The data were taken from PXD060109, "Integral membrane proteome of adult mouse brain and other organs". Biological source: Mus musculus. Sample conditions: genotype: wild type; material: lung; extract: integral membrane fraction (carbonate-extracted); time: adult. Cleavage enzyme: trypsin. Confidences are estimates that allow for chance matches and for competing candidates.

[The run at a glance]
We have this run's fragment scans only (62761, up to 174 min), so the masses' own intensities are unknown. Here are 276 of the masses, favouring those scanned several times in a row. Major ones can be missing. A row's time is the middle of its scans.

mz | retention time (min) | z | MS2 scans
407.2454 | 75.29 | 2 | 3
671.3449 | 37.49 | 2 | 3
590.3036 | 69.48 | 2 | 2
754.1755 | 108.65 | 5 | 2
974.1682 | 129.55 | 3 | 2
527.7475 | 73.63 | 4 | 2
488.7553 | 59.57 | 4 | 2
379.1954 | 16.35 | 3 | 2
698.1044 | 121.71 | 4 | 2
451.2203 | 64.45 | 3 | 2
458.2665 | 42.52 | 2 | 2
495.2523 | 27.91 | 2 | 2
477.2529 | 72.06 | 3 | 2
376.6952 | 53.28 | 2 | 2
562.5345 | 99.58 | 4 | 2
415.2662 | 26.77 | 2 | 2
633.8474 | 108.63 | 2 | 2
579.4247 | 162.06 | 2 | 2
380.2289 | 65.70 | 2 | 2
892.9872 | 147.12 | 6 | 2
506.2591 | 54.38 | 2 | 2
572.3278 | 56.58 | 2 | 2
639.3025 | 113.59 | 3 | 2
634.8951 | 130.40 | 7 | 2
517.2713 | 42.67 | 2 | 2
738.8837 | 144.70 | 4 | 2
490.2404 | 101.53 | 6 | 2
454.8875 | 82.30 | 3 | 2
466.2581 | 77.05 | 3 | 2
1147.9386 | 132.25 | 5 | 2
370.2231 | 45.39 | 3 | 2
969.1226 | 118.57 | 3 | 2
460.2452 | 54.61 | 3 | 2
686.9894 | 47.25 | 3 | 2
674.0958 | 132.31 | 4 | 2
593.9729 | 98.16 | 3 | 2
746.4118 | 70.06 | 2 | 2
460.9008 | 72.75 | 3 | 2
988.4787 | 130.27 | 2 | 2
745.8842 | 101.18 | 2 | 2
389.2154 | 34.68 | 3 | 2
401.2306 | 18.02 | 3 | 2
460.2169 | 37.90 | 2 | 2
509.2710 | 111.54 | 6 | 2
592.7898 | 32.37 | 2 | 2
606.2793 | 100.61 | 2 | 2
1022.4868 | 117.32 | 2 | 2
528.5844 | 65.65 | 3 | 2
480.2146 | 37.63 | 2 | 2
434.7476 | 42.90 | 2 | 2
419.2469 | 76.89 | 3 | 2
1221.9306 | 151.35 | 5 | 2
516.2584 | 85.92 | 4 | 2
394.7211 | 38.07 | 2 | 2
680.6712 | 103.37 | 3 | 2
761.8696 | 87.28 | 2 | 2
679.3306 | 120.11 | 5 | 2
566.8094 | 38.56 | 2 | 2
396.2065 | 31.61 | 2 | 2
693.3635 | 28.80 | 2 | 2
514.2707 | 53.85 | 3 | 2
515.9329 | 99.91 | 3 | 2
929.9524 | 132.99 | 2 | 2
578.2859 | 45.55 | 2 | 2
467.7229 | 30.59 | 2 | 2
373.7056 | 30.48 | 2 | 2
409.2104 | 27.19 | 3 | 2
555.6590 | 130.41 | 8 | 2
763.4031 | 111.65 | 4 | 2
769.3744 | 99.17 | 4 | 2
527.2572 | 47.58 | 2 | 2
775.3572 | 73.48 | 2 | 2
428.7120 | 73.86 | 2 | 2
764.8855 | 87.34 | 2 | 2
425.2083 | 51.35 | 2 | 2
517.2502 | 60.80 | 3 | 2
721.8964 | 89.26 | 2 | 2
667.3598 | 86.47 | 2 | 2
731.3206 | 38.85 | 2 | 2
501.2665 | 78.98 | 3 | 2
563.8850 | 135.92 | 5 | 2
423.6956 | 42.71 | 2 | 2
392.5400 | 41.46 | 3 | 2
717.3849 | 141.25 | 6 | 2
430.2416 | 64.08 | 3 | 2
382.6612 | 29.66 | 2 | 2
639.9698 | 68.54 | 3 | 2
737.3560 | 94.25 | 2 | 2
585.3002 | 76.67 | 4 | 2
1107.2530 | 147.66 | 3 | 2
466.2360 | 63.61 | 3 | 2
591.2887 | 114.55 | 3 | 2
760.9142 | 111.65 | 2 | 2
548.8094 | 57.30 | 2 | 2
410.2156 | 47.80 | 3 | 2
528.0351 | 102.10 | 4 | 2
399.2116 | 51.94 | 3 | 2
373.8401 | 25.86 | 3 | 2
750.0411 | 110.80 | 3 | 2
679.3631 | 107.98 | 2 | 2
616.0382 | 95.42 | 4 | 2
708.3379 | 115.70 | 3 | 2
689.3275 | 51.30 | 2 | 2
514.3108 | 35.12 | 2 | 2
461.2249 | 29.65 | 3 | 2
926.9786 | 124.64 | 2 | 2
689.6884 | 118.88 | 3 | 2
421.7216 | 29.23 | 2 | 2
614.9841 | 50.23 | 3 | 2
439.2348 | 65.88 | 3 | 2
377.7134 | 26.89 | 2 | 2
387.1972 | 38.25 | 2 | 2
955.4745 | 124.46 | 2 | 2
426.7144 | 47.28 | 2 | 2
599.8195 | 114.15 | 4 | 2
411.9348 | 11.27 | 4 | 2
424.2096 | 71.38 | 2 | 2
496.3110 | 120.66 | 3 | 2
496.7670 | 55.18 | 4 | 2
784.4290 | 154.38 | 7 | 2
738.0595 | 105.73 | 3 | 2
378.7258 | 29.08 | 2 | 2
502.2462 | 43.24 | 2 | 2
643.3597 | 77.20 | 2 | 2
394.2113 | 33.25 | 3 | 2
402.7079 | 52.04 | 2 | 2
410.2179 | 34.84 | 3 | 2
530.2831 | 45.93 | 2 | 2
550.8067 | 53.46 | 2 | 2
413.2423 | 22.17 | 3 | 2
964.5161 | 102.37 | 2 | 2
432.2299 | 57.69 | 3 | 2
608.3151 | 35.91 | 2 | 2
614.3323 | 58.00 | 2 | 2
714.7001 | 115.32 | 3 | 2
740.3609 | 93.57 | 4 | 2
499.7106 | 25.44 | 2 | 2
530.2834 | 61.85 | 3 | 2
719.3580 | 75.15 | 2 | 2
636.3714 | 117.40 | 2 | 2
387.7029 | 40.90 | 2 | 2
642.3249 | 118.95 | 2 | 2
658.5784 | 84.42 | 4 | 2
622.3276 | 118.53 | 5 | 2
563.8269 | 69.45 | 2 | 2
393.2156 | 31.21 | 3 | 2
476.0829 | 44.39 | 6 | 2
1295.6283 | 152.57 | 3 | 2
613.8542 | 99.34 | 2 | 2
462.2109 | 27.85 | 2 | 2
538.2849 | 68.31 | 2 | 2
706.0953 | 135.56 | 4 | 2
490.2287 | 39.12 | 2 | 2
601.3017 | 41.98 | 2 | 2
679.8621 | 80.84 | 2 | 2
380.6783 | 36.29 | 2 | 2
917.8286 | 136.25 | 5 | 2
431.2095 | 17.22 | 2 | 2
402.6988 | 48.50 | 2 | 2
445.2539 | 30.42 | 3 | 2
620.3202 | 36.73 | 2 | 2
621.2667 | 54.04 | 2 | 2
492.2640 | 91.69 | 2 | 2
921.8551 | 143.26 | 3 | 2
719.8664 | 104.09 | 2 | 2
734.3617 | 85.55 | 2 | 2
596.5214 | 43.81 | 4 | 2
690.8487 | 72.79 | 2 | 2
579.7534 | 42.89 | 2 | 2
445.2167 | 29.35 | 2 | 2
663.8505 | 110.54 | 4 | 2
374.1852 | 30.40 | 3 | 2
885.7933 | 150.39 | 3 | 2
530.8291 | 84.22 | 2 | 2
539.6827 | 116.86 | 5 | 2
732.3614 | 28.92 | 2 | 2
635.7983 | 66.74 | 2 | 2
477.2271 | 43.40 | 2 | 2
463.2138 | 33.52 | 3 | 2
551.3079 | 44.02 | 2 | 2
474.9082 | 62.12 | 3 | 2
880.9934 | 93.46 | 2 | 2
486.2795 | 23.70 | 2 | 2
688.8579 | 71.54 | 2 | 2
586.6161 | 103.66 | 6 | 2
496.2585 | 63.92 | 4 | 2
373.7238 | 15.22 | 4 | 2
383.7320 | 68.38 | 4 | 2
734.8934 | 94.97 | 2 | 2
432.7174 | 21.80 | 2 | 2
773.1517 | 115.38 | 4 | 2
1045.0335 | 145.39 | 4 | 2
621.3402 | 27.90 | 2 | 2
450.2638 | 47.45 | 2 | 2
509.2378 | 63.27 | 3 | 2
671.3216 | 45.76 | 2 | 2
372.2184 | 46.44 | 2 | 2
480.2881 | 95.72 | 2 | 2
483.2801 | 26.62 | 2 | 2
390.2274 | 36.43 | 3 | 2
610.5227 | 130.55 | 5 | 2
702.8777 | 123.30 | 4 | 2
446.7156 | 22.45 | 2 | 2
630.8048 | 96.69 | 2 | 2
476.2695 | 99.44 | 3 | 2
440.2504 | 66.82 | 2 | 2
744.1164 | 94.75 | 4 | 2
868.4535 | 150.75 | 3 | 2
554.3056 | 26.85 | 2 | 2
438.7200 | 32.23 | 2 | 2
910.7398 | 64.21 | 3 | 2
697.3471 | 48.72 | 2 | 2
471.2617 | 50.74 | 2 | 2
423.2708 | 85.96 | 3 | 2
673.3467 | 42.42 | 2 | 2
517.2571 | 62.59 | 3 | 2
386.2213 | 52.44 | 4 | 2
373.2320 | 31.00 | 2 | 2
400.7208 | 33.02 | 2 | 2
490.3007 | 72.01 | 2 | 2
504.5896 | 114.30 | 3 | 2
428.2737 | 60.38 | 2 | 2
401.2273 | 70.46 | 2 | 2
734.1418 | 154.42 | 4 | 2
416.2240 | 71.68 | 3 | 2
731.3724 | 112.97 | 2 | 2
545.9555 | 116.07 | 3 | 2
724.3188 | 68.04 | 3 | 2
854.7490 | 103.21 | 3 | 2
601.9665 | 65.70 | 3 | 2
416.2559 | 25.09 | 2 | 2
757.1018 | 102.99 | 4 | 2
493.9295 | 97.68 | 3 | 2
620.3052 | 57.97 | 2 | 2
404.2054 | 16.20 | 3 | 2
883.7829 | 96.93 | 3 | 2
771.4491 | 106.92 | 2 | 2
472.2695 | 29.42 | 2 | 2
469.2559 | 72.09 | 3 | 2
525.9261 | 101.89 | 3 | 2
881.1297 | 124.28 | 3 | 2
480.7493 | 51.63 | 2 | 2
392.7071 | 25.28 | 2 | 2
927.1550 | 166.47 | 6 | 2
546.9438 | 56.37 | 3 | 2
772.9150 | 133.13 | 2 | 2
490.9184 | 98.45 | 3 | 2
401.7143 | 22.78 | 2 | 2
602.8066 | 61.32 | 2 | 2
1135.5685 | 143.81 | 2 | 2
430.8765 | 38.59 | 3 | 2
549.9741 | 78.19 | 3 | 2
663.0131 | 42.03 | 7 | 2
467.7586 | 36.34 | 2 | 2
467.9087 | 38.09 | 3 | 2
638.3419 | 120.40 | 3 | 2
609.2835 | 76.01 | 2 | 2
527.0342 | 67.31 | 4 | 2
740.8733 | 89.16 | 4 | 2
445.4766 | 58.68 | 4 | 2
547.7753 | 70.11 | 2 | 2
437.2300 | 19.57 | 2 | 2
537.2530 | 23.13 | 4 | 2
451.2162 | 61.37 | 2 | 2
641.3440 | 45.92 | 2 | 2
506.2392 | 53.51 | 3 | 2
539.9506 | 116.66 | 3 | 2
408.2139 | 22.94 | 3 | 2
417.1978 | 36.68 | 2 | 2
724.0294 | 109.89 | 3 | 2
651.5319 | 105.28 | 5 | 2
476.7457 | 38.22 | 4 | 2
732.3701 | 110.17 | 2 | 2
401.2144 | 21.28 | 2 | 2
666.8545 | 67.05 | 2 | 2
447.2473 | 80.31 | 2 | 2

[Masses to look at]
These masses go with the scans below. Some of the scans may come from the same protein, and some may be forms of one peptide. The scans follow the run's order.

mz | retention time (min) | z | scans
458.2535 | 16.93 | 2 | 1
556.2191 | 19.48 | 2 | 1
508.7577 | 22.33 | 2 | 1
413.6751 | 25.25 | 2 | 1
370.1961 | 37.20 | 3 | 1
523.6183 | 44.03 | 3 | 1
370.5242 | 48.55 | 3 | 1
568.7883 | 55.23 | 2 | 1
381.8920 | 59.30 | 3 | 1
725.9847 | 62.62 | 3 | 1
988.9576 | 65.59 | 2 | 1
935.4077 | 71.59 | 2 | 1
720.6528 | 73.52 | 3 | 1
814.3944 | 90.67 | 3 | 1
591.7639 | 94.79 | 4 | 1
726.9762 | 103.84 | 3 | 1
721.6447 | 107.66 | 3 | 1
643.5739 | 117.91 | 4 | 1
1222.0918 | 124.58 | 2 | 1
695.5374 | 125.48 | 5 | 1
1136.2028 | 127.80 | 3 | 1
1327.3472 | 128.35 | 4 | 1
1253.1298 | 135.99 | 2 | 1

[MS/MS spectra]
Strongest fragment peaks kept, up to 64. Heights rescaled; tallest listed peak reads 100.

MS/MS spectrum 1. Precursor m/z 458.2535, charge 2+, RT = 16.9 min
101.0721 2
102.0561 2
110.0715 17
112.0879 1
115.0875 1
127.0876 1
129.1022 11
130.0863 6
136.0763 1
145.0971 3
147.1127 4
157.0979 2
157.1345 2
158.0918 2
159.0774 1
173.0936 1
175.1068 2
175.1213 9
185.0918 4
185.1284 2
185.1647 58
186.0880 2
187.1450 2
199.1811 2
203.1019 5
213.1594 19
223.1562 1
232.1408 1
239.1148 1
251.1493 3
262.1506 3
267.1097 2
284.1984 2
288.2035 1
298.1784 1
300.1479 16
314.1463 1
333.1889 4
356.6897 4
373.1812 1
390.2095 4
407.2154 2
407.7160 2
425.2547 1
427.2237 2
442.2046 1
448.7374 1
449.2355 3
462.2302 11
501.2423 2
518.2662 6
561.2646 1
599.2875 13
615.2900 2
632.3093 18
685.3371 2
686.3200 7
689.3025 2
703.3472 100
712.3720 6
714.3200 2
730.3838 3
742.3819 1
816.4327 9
Leading candidate: VIANQQSR (confident)
Matched peaks:
ion	m/z
imm. Q	101.0721
imm. R-NH3	112.0879
int IA-CO	157.1345
y1-NH3	158.0918
y1	175.1213
int IA	185.1284
a2	185.1647
int AN	186.0880
b2	213.1594
y2	262.1506
b3	284.1984
int ANQ	314.1463
y3-NH3	373.1812
y3	390.2095
int ANQQ	442.2046
y4-NH3	501.2423
y4	518.2662
y5-NH3	615.2900
y5	632.3093
y6-H2O	685.3371
y6-NH3	686.3200
y6	703.3472
y7	816.4327

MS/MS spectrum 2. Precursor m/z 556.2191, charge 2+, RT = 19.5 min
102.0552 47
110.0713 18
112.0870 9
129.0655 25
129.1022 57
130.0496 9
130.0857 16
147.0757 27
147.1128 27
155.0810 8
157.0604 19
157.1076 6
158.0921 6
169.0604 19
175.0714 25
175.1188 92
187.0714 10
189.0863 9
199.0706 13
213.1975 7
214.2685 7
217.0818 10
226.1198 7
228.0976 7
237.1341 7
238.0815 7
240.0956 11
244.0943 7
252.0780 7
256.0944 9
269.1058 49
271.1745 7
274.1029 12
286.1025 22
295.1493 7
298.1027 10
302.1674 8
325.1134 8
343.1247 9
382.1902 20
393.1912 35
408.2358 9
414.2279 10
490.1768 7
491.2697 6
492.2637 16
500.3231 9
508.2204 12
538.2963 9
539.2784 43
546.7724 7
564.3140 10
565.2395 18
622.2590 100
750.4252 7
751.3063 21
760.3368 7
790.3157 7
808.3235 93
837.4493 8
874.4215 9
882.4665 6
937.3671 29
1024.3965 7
Leading candidate: SSEGEGGN[Deamidated]SMR (confident)
Matched peaks:
ion	m/z
imm. E	102.0552
imm. R-NH3	112.0870
a2	147.0757
b2-H2O	157.0604
y1-H2O	157.1076
y1-NH3	158.0921
int EG-H2O	169.0604
b2	175.0714
y1	175.1188
int EG	187.0714
int SE-CO	189.0863
int SE-H2O	199.0706
int SE	217.0818
int GEG	244.0943
int SEG-H2O	256.0944
int SEG	274.1029
b3-H2O	286.1025
b4-H2O	343.1247
y3	393.1912
b5	490.1768
y4	508.2204
y5	565.2395
y6	622.2590
y7	751.3063
y8-H2O	790.3157
y8	808.3235
y9	937.3671
y10	1024.3965

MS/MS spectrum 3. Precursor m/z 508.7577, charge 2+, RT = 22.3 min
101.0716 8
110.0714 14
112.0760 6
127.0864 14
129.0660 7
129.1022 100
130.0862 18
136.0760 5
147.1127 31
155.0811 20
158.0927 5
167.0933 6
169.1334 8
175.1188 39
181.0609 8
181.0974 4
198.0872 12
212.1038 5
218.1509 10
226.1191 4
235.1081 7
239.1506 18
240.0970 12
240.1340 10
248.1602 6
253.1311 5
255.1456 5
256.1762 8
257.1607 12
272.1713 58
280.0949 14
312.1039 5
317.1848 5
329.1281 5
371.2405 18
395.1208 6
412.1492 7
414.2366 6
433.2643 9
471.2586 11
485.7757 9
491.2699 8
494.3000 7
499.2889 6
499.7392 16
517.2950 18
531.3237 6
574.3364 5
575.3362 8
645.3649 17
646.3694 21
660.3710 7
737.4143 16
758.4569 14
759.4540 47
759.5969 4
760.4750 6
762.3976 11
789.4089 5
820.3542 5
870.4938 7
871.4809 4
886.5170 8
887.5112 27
Leading candidate: C[Trioxidation]KDKYLAK (possible)
Matched peaks:
ion	m/z
y1-H2O	129.1022
y1-NH3	130.0862
imm. Y	136.0760
y1	147.1127
y2	218.1509
b2	280.0949
b3	395.1208
y7++	433.2643
y4	494.3000
y6	737.4143

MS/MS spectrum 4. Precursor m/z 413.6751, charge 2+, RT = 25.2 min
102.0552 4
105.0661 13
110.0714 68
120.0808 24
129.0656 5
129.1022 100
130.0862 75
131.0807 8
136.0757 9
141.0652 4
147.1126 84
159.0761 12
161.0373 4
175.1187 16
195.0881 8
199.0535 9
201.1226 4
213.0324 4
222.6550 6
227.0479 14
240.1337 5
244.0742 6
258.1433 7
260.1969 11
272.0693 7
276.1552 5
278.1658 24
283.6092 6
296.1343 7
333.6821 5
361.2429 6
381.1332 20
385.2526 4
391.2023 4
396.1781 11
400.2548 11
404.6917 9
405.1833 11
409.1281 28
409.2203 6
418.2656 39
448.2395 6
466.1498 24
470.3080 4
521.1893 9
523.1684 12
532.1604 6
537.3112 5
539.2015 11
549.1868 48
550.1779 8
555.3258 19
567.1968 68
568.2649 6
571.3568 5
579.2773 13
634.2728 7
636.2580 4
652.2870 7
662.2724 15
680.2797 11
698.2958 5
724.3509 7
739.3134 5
Leading candidate: SC[Carbamidomethyl]MDSVK (probable)
Matched peaks:
ion	m/z
y1-H2O	129.1022
y1-NH3	130.0862
y1	147.1126
y4	448.2395
y5	579.2773
y6	739.3134

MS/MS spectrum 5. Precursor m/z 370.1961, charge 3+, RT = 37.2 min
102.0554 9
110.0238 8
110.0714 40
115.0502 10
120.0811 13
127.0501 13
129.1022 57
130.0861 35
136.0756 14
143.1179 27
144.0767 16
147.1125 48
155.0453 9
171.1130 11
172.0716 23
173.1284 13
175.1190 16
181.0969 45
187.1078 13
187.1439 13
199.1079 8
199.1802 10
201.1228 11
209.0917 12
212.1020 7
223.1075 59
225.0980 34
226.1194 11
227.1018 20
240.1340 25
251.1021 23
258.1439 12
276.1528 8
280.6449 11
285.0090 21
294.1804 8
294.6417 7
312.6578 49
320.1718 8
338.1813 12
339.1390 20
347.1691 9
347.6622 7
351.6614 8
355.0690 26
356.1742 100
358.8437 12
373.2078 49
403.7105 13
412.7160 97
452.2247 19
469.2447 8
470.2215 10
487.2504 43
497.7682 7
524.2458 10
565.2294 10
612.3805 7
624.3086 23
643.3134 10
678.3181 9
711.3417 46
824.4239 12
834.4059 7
Leading candidate: NGLLSHNPEK (confident)
Matched peaks:
ion	m/z
imm. E	102.0554
imm. H	110.0714
y1-H2O	129.1022
y1-NH3	130.0861
int GL-CO	143.1179
a2	144.0767
y1	147.1125
b2-NH3	155.0453
int GL	171.1130
b2	172.0716
int LS-CO	173.1284
y3++	187.1078
int PE-CO	199.1079
int LS	201.1228
int PE-H2O	209.0917
int NP	212.1020
int SH	225.0980
int PE	227.1018
y2-H2O	258.1439
y2	276.1528
y5++	312.6578
int LSH-H2O	320.1718
int LSH	338.1813
int SHN	339.1390
y6-H2O++	347.1691
y6-NH3++	347.6622
y6++	356.1742
y3	373.2078
y7-H2O++	403.7105
y7++	412.7160
int LSHN	452.2247
y4-H2O	469.2447
y4-NH3	470.2215
y4	487.2504
y9++	497.7682
y5	624.3086
y6	711.3417
y7	824.4239

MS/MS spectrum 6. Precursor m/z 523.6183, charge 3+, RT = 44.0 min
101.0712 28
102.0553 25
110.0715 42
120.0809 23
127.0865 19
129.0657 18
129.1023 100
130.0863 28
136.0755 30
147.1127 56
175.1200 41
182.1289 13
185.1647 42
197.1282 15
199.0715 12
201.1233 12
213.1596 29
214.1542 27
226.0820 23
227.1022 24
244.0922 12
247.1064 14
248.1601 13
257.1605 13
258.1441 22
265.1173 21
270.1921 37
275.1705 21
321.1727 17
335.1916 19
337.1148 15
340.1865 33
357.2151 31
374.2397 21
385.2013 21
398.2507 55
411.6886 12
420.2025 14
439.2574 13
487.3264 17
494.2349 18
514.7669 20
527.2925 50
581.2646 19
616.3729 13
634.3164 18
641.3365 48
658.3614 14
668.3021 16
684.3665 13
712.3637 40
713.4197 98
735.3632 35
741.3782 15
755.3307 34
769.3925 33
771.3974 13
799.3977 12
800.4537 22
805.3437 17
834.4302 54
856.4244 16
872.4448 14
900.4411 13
Leading candidate: RLQENQSPELVQK (confident)
Matched peaks:
ion	m/z
imm. Q	101.0712
imm. E	102.0553
b2-NH3++	127.0865
y1-H2O	129.1023
y1-NH3	130.0863
y1	147.1127
y2-H2O	257.1605
y2-NH3	258.1441
b2	270.1921
y2	275.1705
b5++	321.1727
int PEL	340.1865
y6++	357.2151
y3	374.2397
b6++	385.2013
b3	398.2507
b7-NH3++	420.2025
int PELV	439.2574
y4	487.3264
b4	527.2925
y5	616.3729
b5	641.3365
y6	713.4197
b6	769.3925
y7	800.4537
b7	856.4244

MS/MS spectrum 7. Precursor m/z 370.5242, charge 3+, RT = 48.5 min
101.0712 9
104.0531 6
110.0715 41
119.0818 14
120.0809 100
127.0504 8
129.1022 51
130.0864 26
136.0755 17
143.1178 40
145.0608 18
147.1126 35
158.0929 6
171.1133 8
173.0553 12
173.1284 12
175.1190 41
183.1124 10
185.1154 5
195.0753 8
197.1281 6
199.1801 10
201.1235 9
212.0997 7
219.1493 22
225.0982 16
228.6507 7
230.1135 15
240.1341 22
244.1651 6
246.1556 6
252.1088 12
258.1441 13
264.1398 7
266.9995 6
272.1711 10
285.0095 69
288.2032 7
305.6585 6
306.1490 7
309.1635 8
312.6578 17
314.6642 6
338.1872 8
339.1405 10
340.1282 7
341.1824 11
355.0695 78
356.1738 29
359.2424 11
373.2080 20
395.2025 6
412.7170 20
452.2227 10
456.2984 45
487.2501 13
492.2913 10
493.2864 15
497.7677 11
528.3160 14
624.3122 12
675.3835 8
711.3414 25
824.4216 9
Against scan 5, this peptide measures about 0.98 Da heavier. Shared peaks include scan 5's y4, y5, y5++, y6, y6++, y7, y7++ and y9++. Shifted by that mass: that scan's b2 to 173.0553.
Leading candidate: N[Deamidated]GLLSHNPEK (confident)
Matched peaks:
ion	m/z
imm. H	110.0715
y1-H2O	129.1022
y1-NH3	130.0864
a2	145.0608
y1	147.1126
b2	173.0553
a3	258.1441
y5++	312.6578
int SHN	339.1405
y6++	356.1738
y3	373.2080
y7++	412.7170
int LSHN	452.2227
y4	487.2501
y9++	497.7677
y5	624.3122
y6	711.3414
y7	824.4216

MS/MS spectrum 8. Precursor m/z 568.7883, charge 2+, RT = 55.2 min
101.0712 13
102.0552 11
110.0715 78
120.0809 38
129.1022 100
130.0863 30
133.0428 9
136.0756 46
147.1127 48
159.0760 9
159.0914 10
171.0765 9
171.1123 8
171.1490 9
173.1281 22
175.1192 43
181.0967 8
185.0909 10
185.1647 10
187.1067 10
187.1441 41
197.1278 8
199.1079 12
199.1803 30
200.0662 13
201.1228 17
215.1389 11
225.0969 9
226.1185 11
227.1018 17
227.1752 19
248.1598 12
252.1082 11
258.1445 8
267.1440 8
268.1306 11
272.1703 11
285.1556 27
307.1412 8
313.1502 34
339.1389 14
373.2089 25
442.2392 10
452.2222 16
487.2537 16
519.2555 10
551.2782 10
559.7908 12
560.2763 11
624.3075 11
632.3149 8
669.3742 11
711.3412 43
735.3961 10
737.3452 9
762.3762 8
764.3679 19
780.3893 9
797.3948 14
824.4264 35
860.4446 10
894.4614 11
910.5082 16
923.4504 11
Compared with scan 5, the neutral mass is about 28.00 Da heavier. Shared peaks include scan 5's y1, y3, y4, y5, y6 and y7. Shifted by that mass: scan 5's b2 to 200.0662.
Leading candidate: [Formyl]-NGLLSHNPEK (probable)
Matched peaks:
ion	m/z
imm. E	102.0552
imm. H	110.0715
y1-H2O	129.1022
y1-NH3	130.0863
y1	147.1127
b2	200.0662
y2-H2O	258.1445
a3	285.1556
b3	313.1502
int SHN	339.1389
y3	373.2089
int LSHN	452.2222
y4	487.2537
prec-NH3++	560.2763
y5	624.3075
b6-H2O	632.3149
y6	711.3412
b7	764.3679
y7	824.4264

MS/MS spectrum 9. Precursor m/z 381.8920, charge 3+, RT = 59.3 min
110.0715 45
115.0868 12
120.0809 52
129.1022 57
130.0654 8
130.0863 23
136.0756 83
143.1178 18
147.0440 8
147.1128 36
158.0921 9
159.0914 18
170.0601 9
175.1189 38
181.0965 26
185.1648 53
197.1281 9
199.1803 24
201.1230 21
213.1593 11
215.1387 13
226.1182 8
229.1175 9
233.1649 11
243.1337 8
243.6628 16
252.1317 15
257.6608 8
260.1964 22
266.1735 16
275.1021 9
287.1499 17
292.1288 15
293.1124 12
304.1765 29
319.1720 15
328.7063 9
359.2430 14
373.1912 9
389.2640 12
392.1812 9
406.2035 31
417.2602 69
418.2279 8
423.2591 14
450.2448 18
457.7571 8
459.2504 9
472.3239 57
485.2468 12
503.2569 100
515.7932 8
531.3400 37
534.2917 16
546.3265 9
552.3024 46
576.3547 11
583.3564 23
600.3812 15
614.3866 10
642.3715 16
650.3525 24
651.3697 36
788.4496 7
Leading candidate: LIEELKAAEK (probable)
Matched peaks:
ion	m/z
y1-H2O	129.1022
y1-NH3	130.0863
y1	147.1128
a2	199.1803
y4	418.2279
y8-H2O++	450.2448
y8++	459.2504
y9++	515.7932
y5	546.3265
y7	788.4496

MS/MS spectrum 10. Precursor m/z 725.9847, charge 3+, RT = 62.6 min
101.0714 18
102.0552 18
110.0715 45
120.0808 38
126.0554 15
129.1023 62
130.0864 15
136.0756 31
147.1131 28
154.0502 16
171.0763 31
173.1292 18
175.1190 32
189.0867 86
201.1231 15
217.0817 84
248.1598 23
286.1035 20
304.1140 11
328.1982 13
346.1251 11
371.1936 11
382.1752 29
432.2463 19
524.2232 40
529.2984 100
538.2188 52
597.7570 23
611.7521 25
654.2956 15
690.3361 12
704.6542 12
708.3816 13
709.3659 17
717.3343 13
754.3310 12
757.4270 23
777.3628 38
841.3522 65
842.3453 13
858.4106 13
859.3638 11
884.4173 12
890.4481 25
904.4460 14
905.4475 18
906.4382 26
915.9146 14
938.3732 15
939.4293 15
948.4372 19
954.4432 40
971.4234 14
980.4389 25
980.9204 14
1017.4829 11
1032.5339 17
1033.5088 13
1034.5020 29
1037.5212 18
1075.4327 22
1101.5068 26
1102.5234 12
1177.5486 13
Leading candidate: SEEDGKEYHFISTEEM[Oxidation]TK (confident)
Matched peaks:
ion	m/z
imm. E	102.0552
imm. H	110.0715
imm. F	120.0808
y1-H2O	129.1023
y1-NH3	130.0864
imm. Y	136.0756
y1	147.1131
int IS-CO	173.1292
a2	189.0867
int IS	201.1231
b2	217.0817
y2	248.1598
b3	346.1251
b9++	538.2188
b10++	611.7521
prec-CH4SO+++	704.6542
y6	754.3310
y7-CH4SO	777.3628
y7	841.3522
y14++	858.4106
y8-CH4SO	890.4481
y15++	915.9146
b8	938.3732
y16-CH4SO++	948.4372
y8	954.4432
y16-H2O++	971.4234
y16++	980.4389
y9-CH4SO	1037.5212
b9	1075.4327
y9	1101.5068
Apparently also in the isolation window: ESSLQDM[Oxidation]LPPSTK, 2+, precursor 724.85. Ions: b3 304.1140, y4 432.2463, y5 529.2984, y8 904.4460

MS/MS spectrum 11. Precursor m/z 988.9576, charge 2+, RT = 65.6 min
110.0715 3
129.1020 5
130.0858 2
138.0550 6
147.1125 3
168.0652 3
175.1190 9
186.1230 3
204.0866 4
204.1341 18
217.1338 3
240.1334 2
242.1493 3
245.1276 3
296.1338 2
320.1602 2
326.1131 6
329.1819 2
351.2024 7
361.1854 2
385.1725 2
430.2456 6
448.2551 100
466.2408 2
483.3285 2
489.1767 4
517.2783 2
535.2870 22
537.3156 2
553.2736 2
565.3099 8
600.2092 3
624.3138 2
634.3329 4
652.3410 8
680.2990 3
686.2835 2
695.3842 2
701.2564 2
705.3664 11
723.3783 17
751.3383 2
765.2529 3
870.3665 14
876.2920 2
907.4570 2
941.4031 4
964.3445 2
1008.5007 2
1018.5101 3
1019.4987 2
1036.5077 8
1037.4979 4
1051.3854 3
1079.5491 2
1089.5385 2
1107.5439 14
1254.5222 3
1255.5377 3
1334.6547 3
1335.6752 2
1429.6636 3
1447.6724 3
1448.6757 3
Leading candidate: VASVAHSAPSEAPSC[Trioxidation]SPFGK (probable)
Matched peaks:
ion	m/z
imm. H	110.0715
y1-H2O	129.1020
y1-NH3	130.0858
y1	147.1125
y2-H2O	186.1230
y2	204.1341
int PF-CO	217.1338
b3-H2O	240.1334
int PF	245.1276
int AHS	296.1338
int ASVA	329.1819
y3	351.2024
int APSE	385.1725
y4-H2O	430.2456
y4	448.2551
y5-H2O	517.2783
y5	535.2870
a6	537.3156
b6	565.3099
b7-H2O	634.3329
b7	652.3410
y6	686.2835
a8	695.3842
b8-H2O	705.3664
b8	723.3783
y8	870.3665
b10	907.4570
y9	941.4031
b11	1036.5077
a12	1079.5491
b12-H2O	1089.5385
b12	1107.5439
y12	1254.5222

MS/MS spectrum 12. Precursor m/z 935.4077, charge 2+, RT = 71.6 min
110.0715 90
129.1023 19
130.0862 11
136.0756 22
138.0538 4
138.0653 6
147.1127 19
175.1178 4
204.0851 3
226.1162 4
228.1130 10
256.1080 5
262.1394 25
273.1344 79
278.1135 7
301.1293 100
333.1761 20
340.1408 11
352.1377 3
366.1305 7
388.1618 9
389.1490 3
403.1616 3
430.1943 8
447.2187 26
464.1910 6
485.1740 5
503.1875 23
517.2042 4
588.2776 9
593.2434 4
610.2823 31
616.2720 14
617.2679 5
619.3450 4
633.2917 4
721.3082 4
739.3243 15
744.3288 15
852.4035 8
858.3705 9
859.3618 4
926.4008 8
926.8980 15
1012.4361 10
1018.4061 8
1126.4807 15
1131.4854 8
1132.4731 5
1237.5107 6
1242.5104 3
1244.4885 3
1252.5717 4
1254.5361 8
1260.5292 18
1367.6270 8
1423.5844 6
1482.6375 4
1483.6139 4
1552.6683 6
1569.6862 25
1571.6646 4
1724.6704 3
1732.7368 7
Leading candidate: HYSDLQNC[Carbamidomethyl]LEYNADK (confident)
Matched peaks:
ion	m/z
imm. H	110.0715
y1-H2O	129.1023
y1-NH3	130.0862
imm. Y	136.0756
y1	147.1127
y2	262.1394
a2	273.1344
int YN	278.1135
b2	301.1293
y3	333.1761
int YSD	366.1305
b3	388.1618
int C[Carbamidomethyl]LE	403.1616
y4-NH3	430.1943
y4	447.2187
b4-H2O	485.1740
b4	503.1875
int NC[Carbamidomethyl]LE	517.2042
a5	588.2776
y5	610.2823
b5	616.2720
y6-H2O	721.3082
y6	739.3243
b6	744.3288
y7	852.4035
b7	858.3705
prec-H2O++	926.4008
prec-NH3++	926.8980
y8	1012.4361
b8	1018.4061
y9	1126.4807
b9	1131.4854
y10-NH3	1237.5107
b10-H2O	1242.5104
y10	1254.5361
b10	1260.5292
y11	1367.6270
b11	1423.5844
y12	1482.6375
y13-NH3	1552.6683
y13	1569.6862
y14	1732.7368

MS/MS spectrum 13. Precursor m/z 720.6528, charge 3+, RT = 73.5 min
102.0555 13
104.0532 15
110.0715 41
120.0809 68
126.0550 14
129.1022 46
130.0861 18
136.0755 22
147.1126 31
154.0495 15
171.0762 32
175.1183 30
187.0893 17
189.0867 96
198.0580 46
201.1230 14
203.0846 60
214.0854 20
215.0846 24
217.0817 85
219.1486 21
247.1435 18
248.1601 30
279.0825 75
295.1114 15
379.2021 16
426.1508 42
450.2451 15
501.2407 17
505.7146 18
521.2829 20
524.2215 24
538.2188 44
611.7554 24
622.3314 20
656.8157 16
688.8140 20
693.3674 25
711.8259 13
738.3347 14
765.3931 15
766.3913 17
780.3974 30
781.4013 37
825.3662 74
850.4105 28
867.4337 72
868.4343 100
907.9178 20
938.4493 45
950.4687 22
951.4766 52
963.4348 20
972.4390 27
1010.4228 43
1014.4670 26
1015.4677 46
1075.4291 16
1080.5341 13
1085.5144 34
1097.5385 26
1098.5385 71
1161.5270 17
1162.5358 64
Compared with scan 10, this peptide measures about 16.00 Da lighter. Recurring here: scan 10's b2, b9, b9++, b10++, y1 and y2. Shifted by that mass, divided by the ion's charge: scan 10's y6 to 738.3347, y7 to 825.3662, y8 to 938.4493, y9 to 1085.5144, y14++ to 850.4105.
Leading candidate: SEEDGKEYHFISTEEMTK (confident)
Matched peaks:
ion	m/z
imm. E	102.0555
imm. M	104.0532
imm. H	110.0715
imm. F	120.0809
y1-H2O	129.1022
y1-NH3	130.0861
imm. Y	136.0755
y1	147.1126
a2	189.0867
b2	217.0817
y2	248.1601
y3	379.2021
b9++	538.2188
b10++	611.7554
y6	738.3347
y7	825.3662
y14++	850.4105
y15++	907.9178
y8	938.4493
y16-H2O++	963.4348
y16++	972.4390
b9	1075.4291
y9	1085.5144
Apparently also in the isolation window: M[Oxidation]MFM[Oxidation]SSATAFQR, 2+, precursor 720.31. Ions: y1 175.1183, b2 279.0825, b3 426.1508, y3 450.2451, y4 521.2829, y5 622.3314, y6 693.3674, y7 780.3974, y8 867.4337, y9 1014.4670

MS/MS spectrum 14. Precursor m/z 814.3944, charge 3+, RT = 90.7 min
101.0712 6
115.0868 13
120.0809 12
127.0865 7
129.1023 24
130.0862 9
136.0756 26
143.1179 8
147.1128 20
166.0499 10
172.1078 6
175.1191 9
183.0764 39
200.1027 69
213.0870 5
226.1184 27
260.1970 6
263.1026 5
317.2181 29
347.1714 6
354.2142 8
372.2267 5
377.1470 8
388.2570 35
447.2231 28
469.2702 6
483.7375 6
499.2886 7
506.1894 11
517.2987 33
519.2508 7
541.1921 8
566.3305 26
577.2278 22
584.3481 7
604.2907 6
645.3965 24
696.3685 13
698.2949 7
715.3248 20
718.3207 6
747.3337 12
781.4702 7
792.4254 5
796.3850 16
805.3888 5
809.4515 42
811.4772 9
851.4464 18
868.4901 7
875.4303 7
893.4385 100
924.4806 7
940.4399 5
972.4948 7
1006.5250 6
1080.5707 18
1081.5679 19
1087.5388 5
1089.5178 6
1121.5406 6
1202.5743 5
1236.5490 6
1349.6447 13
Leading candidate: AQFDYDPQKDNLIPC[Trioxidation]KEAGLK (probable)
Matched peaks:
ion	m/z
imm. Q	101.0712
imm. F	120.0809
y1-H2O	129.1023
y1-NH3	130.0862
imm. Y	136.0756
y1	147.1128
a2	172.1078
b2-NH3	183.0764
b2	200.1027
int DP	213.0870
int PQ	226.1184
y2	260.1970
int FD	263.1026
y3	317.2181
b3	347.1714
int PQK	354.2142
int PC[Trioxidation]K	377.1470
y4	388.2570
y8++	447.2231
y5-H2O	499.2886
int PC[Trioxidation]KE	506.1894
y5	517.2987
int FDYD	541.1921
int PC[Trioxidation]KEA	577.2278
y6	645.3965
int PQKDNL	696.3685
y7	796.3850
y15++	851.4464
y8-H2O	875.4303
y8	893.4385
y9	1006.5250
y19++	1121.5406

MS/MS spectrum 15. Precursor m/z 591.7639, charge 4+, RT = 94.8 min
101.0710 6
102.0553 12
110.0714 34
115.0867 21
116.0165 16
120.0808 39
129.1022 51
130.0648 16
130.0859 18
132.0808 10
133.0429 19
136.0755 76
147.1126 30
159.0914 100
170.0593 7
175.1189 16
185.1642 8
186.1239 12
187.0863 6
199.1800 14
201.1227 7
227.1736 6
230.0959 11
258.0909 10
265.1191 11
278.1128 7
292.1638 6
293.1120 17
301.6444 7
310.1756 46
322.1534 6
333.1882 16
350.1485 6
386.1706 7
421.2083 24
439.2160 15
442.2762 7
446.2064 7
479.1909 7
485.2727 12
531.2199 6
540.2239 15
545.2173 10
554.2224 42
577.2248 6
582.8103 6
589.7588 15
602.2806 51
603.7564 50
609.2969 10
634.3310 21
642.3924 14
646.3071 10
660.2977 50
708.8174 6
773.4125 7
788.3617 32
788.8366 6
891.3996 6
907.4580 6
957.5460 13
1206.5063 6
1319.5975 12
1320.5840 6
Leading candidate: GKM[Oxidation]EDYETHVLPC[Carbamidomethyl]WYEYK (confident)
Matched peaks:
ion	m/z
imm. E	102.0553
imm. H	110.0714
y1-H2O	129.1022
y1-NH3	130.0859
imm. C(cam)	133.0429
imm. Y	136.0755
y1	147.1126
imm. W	159.0914
b2	186.1239
int PC[Carbamidomethyl]-CO	230.0959
int PC[Carbamidomethyl]	258.0909
int YE-CO	265.1191
y2-H2O	292.1638
int YE	293.1120
y4++	301.6444
y2	310.1756
int WY-CO	322.1534
int WY	350.1485
y5-NH3++	386.1706
y3-H2O	421.2083
y3	439.2160
int WYE	479.1909
int YETH	531.2199
b9-H2O++	545.2173
b9++	554.2224
b5	577.2248
y4	602.2806
b10++	603.7564
b11++	660.2977
b12++	708.8174
y5	788.3617
b13++	788.8366
b10	1206.5063
b11	1319.5975

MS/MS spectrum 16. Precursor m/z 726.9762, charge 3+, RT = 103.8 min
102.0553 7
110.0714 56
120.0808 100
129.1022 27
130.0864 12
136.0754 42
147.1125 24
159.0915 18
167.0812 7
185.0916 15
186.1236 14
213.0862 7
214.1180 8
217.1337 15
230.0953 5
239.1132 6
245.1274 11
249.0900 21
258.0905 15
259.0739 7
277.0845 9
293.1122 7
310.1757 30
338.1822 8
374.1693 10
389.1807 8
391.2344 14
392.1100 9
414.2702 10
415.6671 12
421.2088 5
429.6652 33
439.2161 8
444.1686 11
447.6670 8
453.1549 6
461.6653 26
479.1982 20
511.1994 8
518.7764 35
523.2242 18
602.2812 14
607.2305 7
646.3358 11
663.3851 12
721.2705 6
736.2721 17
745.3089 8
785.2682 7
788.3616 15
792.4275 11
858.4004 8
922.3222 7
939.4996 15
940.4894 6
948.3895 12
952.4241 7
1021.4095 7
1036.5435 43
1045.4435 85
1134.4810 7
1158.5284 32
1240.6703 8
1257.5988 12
Relative to scan 15, this peptide measures about 185.12 Da lighter. The peaks in common include that scan's y1, y2, y3, y4 and y5. Moved by the same mass, divided by the ion's charge: that scan's b5 to 392.1100 (b3 here), b9++ to 461.6653 (b7++ here), b10++ to 511.1994 (b8++ here), b11 to 1134.4810 (b9 here).
Leading candidate: M[Oxidation]EDYETHVLPC[Carbamidomethyl]WYEYK (confident)
Matched peaks:
ion	m/z
imm. E	102.0553
imm. H	110.0714
y1-H2O	129.1022
y1-NH3	130.0864
imm. Y	136.0754
y1	147.1125
imm. W	159.0915
b2-CH4SO	213.0862
int PC[Carbamidomethyl]-CO	230.0953
int TH	239.1132
a2	249.0900
int PC[Carbamidomethyl]	258.0905
b2-H2O	259.0739
b2	277.0845
int YE	293.1122
y2	310.1757
int THV	338.1822
b3	392.1100
y3-H2O	421.2088
y3	439.2161
int PC[Carbamidomethyl]W	444.1686
b7++	461.6653
b8++	511.1994
y7++	523.2242
y4	602.2812
int PC[Carbamidomethyl]WY	607.2305
b6-CH4SO	721.2705
int PC[Carbamidomethyl]WYE	736.2721
b6	785.2682
y5	788.3616
b7	922.3222
y6	948.3895
y7	1045.4435
b9	1134.4810
y8	1158.5284
y9	1257.5988

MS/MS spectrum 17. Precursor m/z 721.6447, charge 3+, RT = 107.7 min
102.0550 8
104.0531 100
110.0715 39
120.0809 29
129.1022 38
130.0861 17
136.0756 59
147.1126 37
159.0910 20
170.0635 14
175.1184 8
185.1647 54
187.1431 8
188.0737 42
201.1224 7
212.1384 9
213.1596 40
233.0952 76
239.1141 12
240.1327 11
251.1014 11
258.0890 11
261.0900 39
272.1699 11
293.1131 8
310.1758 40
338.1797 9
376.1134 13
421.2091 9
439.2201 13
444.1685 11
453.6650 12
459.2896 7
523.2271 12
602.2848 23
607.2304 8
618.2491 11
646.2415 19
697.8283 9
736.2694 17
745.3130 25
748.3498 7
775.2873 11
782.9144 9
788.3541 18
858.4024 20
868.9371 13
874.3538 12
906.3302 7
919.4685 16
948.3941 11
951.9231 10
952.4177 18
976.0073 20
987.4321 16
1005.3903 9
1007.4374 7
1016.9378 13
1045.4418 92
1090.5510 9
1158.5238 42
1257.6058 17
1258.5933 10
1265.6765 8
Compared with scan 16, the neutral mass is about 15.99 Da lighter. The peaks in common include scan 16's y3, y4, y5, y6, y7, y7++, y8 and y9. Moved by the same mass, divided by the ion's charge: scan 16's b2 to 261.0900, b3 to 376.1134, b7 to 906.3302, b7++ to 453.6650.
Leading candidate: MEDYETHVLPC[Carbamidomethyl]WYEYK (confident)
Matched peaks:
ion	m/z
imm. E	102.0550
imm. M	104.0531
imm. H	110.0715
y1-H2O	129.1022
y1-NH3	130.0861
imm. Y	136.0756
y1	147.1126
imm. W	159.0910
int VL-CO	185.1647
int VL	213.1596
a2	233.0952
int TH	239.1141
int PC[Carbamidomethyl]	258.0890
b2	261.0900
int YE	293.1131
y2	310.1758
int THV	338.1797
b3	376.1134
y3-H2O	421.2091
y3	439.2201
int PC[Carbamidomethyl]W	444.1685
b7++	453.6650
y7++	523.2271
y4	602.2848
int PC[Carbamidomethyl]WY	607.2304
y10++	697.8283
y11++	748.3498
y5	788.3541
b7	906.3302
y6	948.3941
y14++	951.9231
y14++ iso1	952.4177
b8	1005.3903
y15-H2O++	1007.4374
y7	1045.4418
y8	1158.5238
y9	1257.6058

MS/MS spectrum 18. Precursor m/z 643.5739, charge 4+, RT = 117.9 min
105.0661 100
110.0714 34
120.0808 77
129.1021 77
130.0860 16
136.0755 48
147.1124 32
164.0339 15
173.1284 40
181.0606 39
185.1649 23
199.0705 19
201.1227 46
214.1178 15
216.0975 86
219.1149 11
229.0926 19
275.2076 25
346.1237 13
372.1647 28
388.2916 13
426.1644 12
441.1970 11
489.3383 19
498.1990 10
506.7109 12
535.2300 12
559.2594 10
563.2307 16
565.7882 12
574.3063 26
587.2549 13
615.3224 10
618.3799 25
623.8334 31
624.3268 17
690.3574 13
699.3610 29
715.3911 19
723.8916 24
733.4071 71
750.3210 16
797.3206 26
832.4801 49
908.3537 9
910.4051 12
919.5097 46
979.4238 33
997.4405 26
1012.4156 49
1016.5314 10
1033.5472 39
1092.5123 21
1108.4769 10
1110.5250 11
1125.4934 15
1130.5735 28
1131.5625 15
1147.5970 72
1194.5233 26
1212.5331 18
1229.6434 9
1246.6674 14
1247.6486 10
Leading candidate: SQYAHYFDLSLVNNSVDETLKK (confident)
Matched peaks:
ion	m/z
imm. H	110.0714
imm. F	120.0808
y1-H2O	129.1021
y1-NH3	130.0860
imm. Y	136.0755
y1	147.1124
int LS-CO	173.1284
b2-NH3	199.0705
int LS	201.1227
int VN	214.1178
b2	216.0975
int NN	229.0926
y2	275.2076
int DET	346.1237
int YAH	372.1647
y3	388.2916
int YFD	426.1644
y4	489.3383
b8-NH3++	498.1990
b8++	506.7109
int YAHY	535.2300
a5	559.2594
y10-NH3++	565.7882
y10++	574.3063
b5	587.2549
y11-NH3++	615.3224
y5	618.3799
y11++	623.8334
y6-H2O	715.3911
y13++	723.8916
y6	733.4071
b6	750.3210
y7	832.4801
y8	919.5097
b8	1012.4156
y9-NH3	1016.5314
y9	1033.5472
b9-NH3	1108.4769
b9	1125.4934
y10-NH3	1130.5735
y10	1147.5970
b10-H2O	1194.5233
b10	1212.5331
y11-NH3	1229.6434
y11	1246.6674

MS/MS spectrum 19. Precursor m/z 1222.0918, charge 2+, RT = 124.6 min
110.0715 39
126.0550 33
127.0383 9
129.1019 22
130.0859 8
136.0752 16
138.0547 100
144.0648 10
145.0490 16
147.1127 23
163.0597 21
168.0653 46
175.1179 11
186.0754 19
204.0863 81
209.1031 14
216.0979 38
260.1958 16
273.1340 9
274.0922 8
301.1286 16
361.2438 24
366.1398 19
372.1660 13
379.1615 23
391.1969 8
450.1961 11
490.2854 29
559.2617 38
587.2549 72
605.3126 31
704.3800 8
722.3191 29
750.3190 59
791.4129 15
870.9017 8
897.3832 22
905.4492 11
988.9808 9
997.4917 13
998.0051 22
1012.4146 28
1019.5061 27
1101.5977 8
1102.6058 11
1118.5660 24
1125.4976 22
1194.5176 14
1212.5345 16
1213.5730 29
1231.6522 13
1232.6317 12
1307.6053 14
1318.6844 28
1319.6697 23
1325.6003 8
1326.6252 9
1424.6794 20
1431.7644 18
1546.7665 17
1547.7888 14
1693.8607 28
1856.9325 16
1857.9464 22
Compared with scan 18, this peptide measures about 128.10 Da lighter. The peaks in common include scan 18's b2, b5, b6, b8, b9, b10 and y1. Shifted by that mass: scan 18's y3 to 260.1958 (y2 here), y4 to 361.2438 (y3 here), y5 to 490.2854 (y4 here), y6 to 605.3126 (y5 here), y7 to 704.3800 (y6 here).
Leading candidate: SQYAHYFDLSLVNNSVDETLK (confident)
Matched peaks:
ion	m/z
imm. H	110.0715
y1-H2O	129.1019
y1-NH3	130.0859
imm. Y	136.0752
y1	147.1127
int AH	209.1031
b2	216.0979
y2	260.1958
int HY-CO	273.1340
int HY	301.1286
y3	361.2438
int YAH	372.1660
b3	379.1615
b4	450.1961
y4	490.2854
a5	559.2617
b5	587.2549
y5	605.3126
y6	704.3800
a6	722.3191
b6	750.3190
y7	791.4129
b7	897.3832
y8	905.4492
y17-NH3++	988.9808
y17++	997.4917
b8	1012.4146
y9	1019.5061
y10	1118.5660
b9	1125.4976
b10-H2O	1194.5176
b10	1212.5345
prec-NH3++	1213.5730
y11	1231.6522
b11-H2O	1307.6053
y12	1318.6844
b11	1325.6003
b12	1424.6794
y13	1431.7644
y15	1693.8607
y16	1856.9325
y16 iso1	1857.9464

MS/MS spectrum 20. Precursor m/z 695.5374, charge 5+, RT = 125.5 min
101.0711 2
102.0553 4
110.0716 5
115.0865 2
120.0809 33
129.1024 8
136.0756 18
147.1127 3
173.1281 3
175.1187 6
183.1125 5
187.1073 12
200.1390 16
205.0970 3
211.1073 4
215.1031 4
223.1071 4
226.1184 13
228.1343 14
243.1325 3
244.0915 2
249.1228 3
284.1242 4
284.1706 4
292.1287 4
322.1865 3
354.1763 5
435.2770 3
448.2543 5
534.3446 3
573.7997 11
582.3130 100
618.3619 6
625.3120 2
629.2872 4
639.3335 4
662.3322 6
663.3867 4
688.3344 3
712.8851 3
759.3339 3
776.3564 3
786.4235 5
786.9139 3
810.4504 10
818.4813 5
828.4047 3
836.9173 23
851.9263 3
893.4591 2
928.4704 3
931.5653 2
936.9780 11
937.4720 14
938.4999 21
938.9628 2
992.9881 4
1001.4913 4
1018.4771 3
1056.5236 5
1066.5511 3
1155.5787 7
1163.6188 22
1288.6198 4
Leading candidate: NISANEFLEFGSYQGNMFGTKFETVHQIHK (probable)
Matched peaks:
ion	m/z
imm. Q	101.0711
imm. E	102.0553
imm. H	110.0716
imm. F	120.0809
y1-H2O	129.1024
imm. Y	136.0756
y1	147.1127
a2	200.1390
b2-NH3	211.1073
b2	228.1343
y2	284.1706
int FGS	292.1287
y16+++	625.3120
b6	629.2872
y12++	712.8851
b7-NH3	759.3339
b7	776.3564
y13++	786.4235
y16-H2O++	928.4704
y16++	937.4720
y17-NH3++	992.9881
y17++	1001.4913
b9	1018.4771

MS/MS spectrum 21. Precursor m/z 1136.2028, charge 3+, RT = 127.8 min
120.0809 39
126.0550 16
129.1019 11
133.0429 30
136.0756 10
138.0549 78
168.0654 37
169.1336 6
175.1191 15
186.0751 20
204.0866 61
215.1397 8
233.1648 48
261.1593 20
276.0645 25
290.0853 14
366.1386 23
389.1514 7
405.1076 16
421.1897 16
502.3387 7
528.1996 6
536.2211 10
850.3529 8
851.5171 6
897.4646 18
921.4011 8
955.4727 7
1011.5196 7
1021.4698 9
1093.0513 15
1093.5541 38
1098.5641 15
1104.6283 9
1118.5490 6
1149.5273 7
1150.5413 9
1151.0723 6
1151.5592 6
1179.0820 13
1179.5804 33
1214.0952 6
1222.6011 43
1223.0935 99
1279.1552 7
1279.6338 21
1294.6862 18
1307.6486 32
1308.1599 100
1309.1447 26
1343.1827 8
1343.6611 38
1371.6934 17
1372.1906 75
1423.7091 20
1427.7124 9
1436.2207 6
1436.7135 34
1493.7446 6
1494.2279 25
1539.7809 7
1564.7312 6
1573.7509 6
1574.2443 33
Leading candidate: FLC[Carbamidomethyl]DEGAGISGDYIDRVDEPVSC[Carbamidomethyl]SYVLTIR (confident)
Matched peaks:
ion	m/z
imm. F	120.0809
imm. C(cam)	133.0429
imm. Y	136.0756
y1	175.1191
a2	233.1648
b2	261.1593
int LC[Carbamidomethyl]D	389.1514
int C[Carbamidomethyl]DE	405.1076
b3	421.1897
y4	502.3387
b4	536.2211
b8	850.3529
y15++	897.4646
y8	1011.5196
y18++	1093.0513
y18++ iso1	1093.5541
y9	1098.5641
y20++	1179.0820
y20++ iso1	1179.5804
y21-NH3++	1214.0952
y21++	1222.6011
y21++ iso1	1223.0935
y22++	1279.1552
y11	1294.6862
y23++	1307.6486
y24++	1343.1827
y25++	1371.6934
y12	1423.7091
y26++	1436.2207
y28-H2O++	1564.7312
y28++	1573.7509

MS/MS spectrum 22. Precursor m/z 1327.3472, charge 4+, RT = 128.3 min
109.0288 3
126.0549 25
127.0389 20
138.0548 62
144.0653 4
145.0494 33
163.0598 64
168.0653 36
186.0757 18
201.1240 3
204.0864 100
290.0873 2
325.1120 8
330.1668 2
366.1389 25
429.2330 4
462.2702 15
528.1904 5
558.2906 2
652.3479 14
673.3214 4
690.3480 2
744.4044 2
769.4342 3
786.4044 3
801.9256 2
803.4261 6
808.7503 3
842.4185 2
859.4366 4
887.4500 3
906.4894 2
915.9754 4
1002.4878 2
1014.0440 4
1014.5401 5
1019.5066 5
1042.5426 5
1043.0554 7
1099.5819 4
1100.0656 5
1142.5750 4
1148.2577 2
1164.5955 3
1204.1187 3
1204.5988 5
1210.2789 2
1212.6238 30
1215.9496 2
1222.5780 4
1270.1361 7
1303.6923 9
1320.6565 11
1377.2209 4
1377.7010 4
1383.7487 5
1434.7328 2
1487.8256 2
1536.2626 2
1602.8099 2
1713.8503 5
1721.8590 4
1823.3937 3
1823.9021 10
Leading candidate: no reliable match

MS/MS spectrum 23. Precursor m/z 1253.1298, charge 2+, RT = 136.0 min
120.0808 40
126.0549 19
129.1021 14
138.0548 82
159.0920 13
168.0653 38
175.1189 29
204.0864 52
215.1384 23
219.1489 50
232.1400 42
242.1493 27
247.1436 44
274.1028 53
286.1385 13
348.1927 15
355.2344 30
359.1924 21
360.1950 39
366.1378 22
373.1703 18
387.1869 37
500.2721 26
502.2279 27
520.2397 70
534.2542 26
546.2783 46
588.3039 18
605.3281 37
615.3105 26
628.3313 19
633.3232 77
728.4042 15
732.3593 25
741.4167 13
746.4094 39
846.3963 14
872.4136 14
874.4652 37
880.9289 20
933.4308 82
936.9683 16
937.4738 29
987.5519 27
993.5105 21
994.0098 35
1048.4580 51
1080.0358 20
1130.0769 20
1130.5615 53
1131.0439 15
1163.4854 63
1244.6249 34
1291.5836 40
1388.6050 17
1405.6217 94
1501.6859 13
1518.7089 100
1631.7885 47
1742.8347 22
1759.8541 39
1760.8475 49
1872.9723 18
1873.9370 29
Leading candidate: FVTGDIIQIINKDDSNWWQGR (confident)
Matched peaks:
ion	m/z
imm. F	120.0808
imm. W	159.0920
y1	175.1189
a2	219.1489
y2	232.1400
int IQ	242.1493
b2	247.1436
int TGD	274.1028
int GDI	286.1385
b3	348.1927
int IIQ	355.2344
y3	360.1950
int VTGD	373.1703
int TGDI	387.1869
b5-H2O	502.2279
b5	520.2397
y4	546.2783
a6	605.3281
b6-H2O	615.3105
b6	633.3232
b7-H2O	728.4042
y5	732.3593
b7	746.4094
y6	846.3963
b8	874.4652
y7	933.4308
y15++	936.9683
y15++ iso1	937.4738
b9	987.5519
y16++	993.5105
y16++ iso1	994.0098
y8	1048.4580
y9	1163.4854
prec-NH3++	1244.6249
y10	1291.5836
y11-NH3	1388.6050
y11	1405.6217
y12-NH3	1501.6859
y12	1518.7089
y13	1631.7885
y14-NH3	1742.8347
y14	1759.8541
y14 iso1	1760.8475

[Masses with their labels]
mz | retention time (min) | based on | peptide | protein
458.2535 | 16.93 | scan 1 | VIANQQSR | Mpp1
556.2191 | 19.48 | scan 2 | SSEGEGGN[Deamidated]SMR | Mpp1
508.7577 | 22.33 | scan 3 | C[Trioxidation]KDKYLAK (only a guess) | Mpp1, if the peptide is right
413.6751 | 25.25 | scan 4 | SC[Carbamidomethyl]MDSVK | Ramp2
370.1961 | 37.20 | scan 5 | NGLLSHNPEK | Mpp1
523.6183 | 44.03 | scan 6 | RLQENQSPELVQK | Os9
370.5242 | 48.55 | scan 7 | N[Deamidated]GLLSHNPEK | Mpp1
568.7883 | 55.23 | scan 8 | [Formyl]-NGLLSHNPEK | Mpp1
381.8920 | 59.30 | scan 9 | LIEELKAAEK | Os9
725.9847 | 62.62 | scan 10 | SEEDGKEYHFISTEEM[Oxidation]TK | Mpp1
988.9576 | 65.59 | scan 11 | VASVAHSAPSEAPSC[Trioxidation]SPFGK | Mpp1
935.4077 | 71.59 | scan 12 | HYSDLQNC[Carbamidomethyl]LEYNADK | Ramp2
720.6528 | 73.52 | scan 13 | SEEDGKEYHFISTEEMTK | Mpp1
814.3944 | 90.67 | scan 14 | AQFDYDPQKDNLIPC[Trioxidation]KEAGLK | Mpp1
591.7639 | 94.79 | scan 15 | GKM[Oxidation]EDYETHVLPC[Carbamidomethyl]WYEYK | Ramp2
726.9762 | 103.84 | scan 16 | M[Oxidation]EDYETHVLPC[Carbamidomethyl]WYEYK | Ramp2
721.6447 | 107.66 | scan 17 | MEDYETHVLPC[Carbamidomethyl]WYEYK | Ramp2
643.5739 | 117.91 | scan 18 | SQYAHYFDLSLVNNSVDETLKK | Mpp1
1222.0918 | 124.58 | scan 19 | SQYAHYFDLSLVNNSVDETLK | Mpp1
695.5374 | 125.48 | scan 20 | NISANEFLEFGSYQGNMFGTKFETVHQIHK | Mpp1
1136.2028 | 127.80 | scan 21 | FLC[Carbamidomethyl]DEGAGISGDYIDRVDEPVSC[Carbamidomethyl]SYVLTIR | Os9
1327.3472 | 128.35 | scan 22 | unassigned | -
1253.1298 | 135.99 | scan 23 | FVTGDIIQIINKDDSNWWQGR | Mpp1

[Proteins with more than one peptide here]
- Scans 1, 2, 5, 7, 8, 10, 11, 13, 14, 18, 19, 20 and 23: 10 peptides of 55 kDa erythrocyte membrane protein (Mpp1, P70290). These scans cover residues 5-15, 148-155, 165-206, 228-247, 300-309, 324-371 and 424-445 of its 466 residues. Scan 3 may belong here too.
- Scans 4, 12, 15, 16 and 17: 4 peptides of Receptor activity-modifying protein 2 (Ramp2, Q9WUP0). These scans cover residues 71-95 and 106-120 of its 189 residues.
- Scans 6, 9 and 21: 3 peptides of Protein OS-9 (Os9, Q8K2C7). These scans cover residues 194-223, 367-376 and 508-520 of its 672 residues.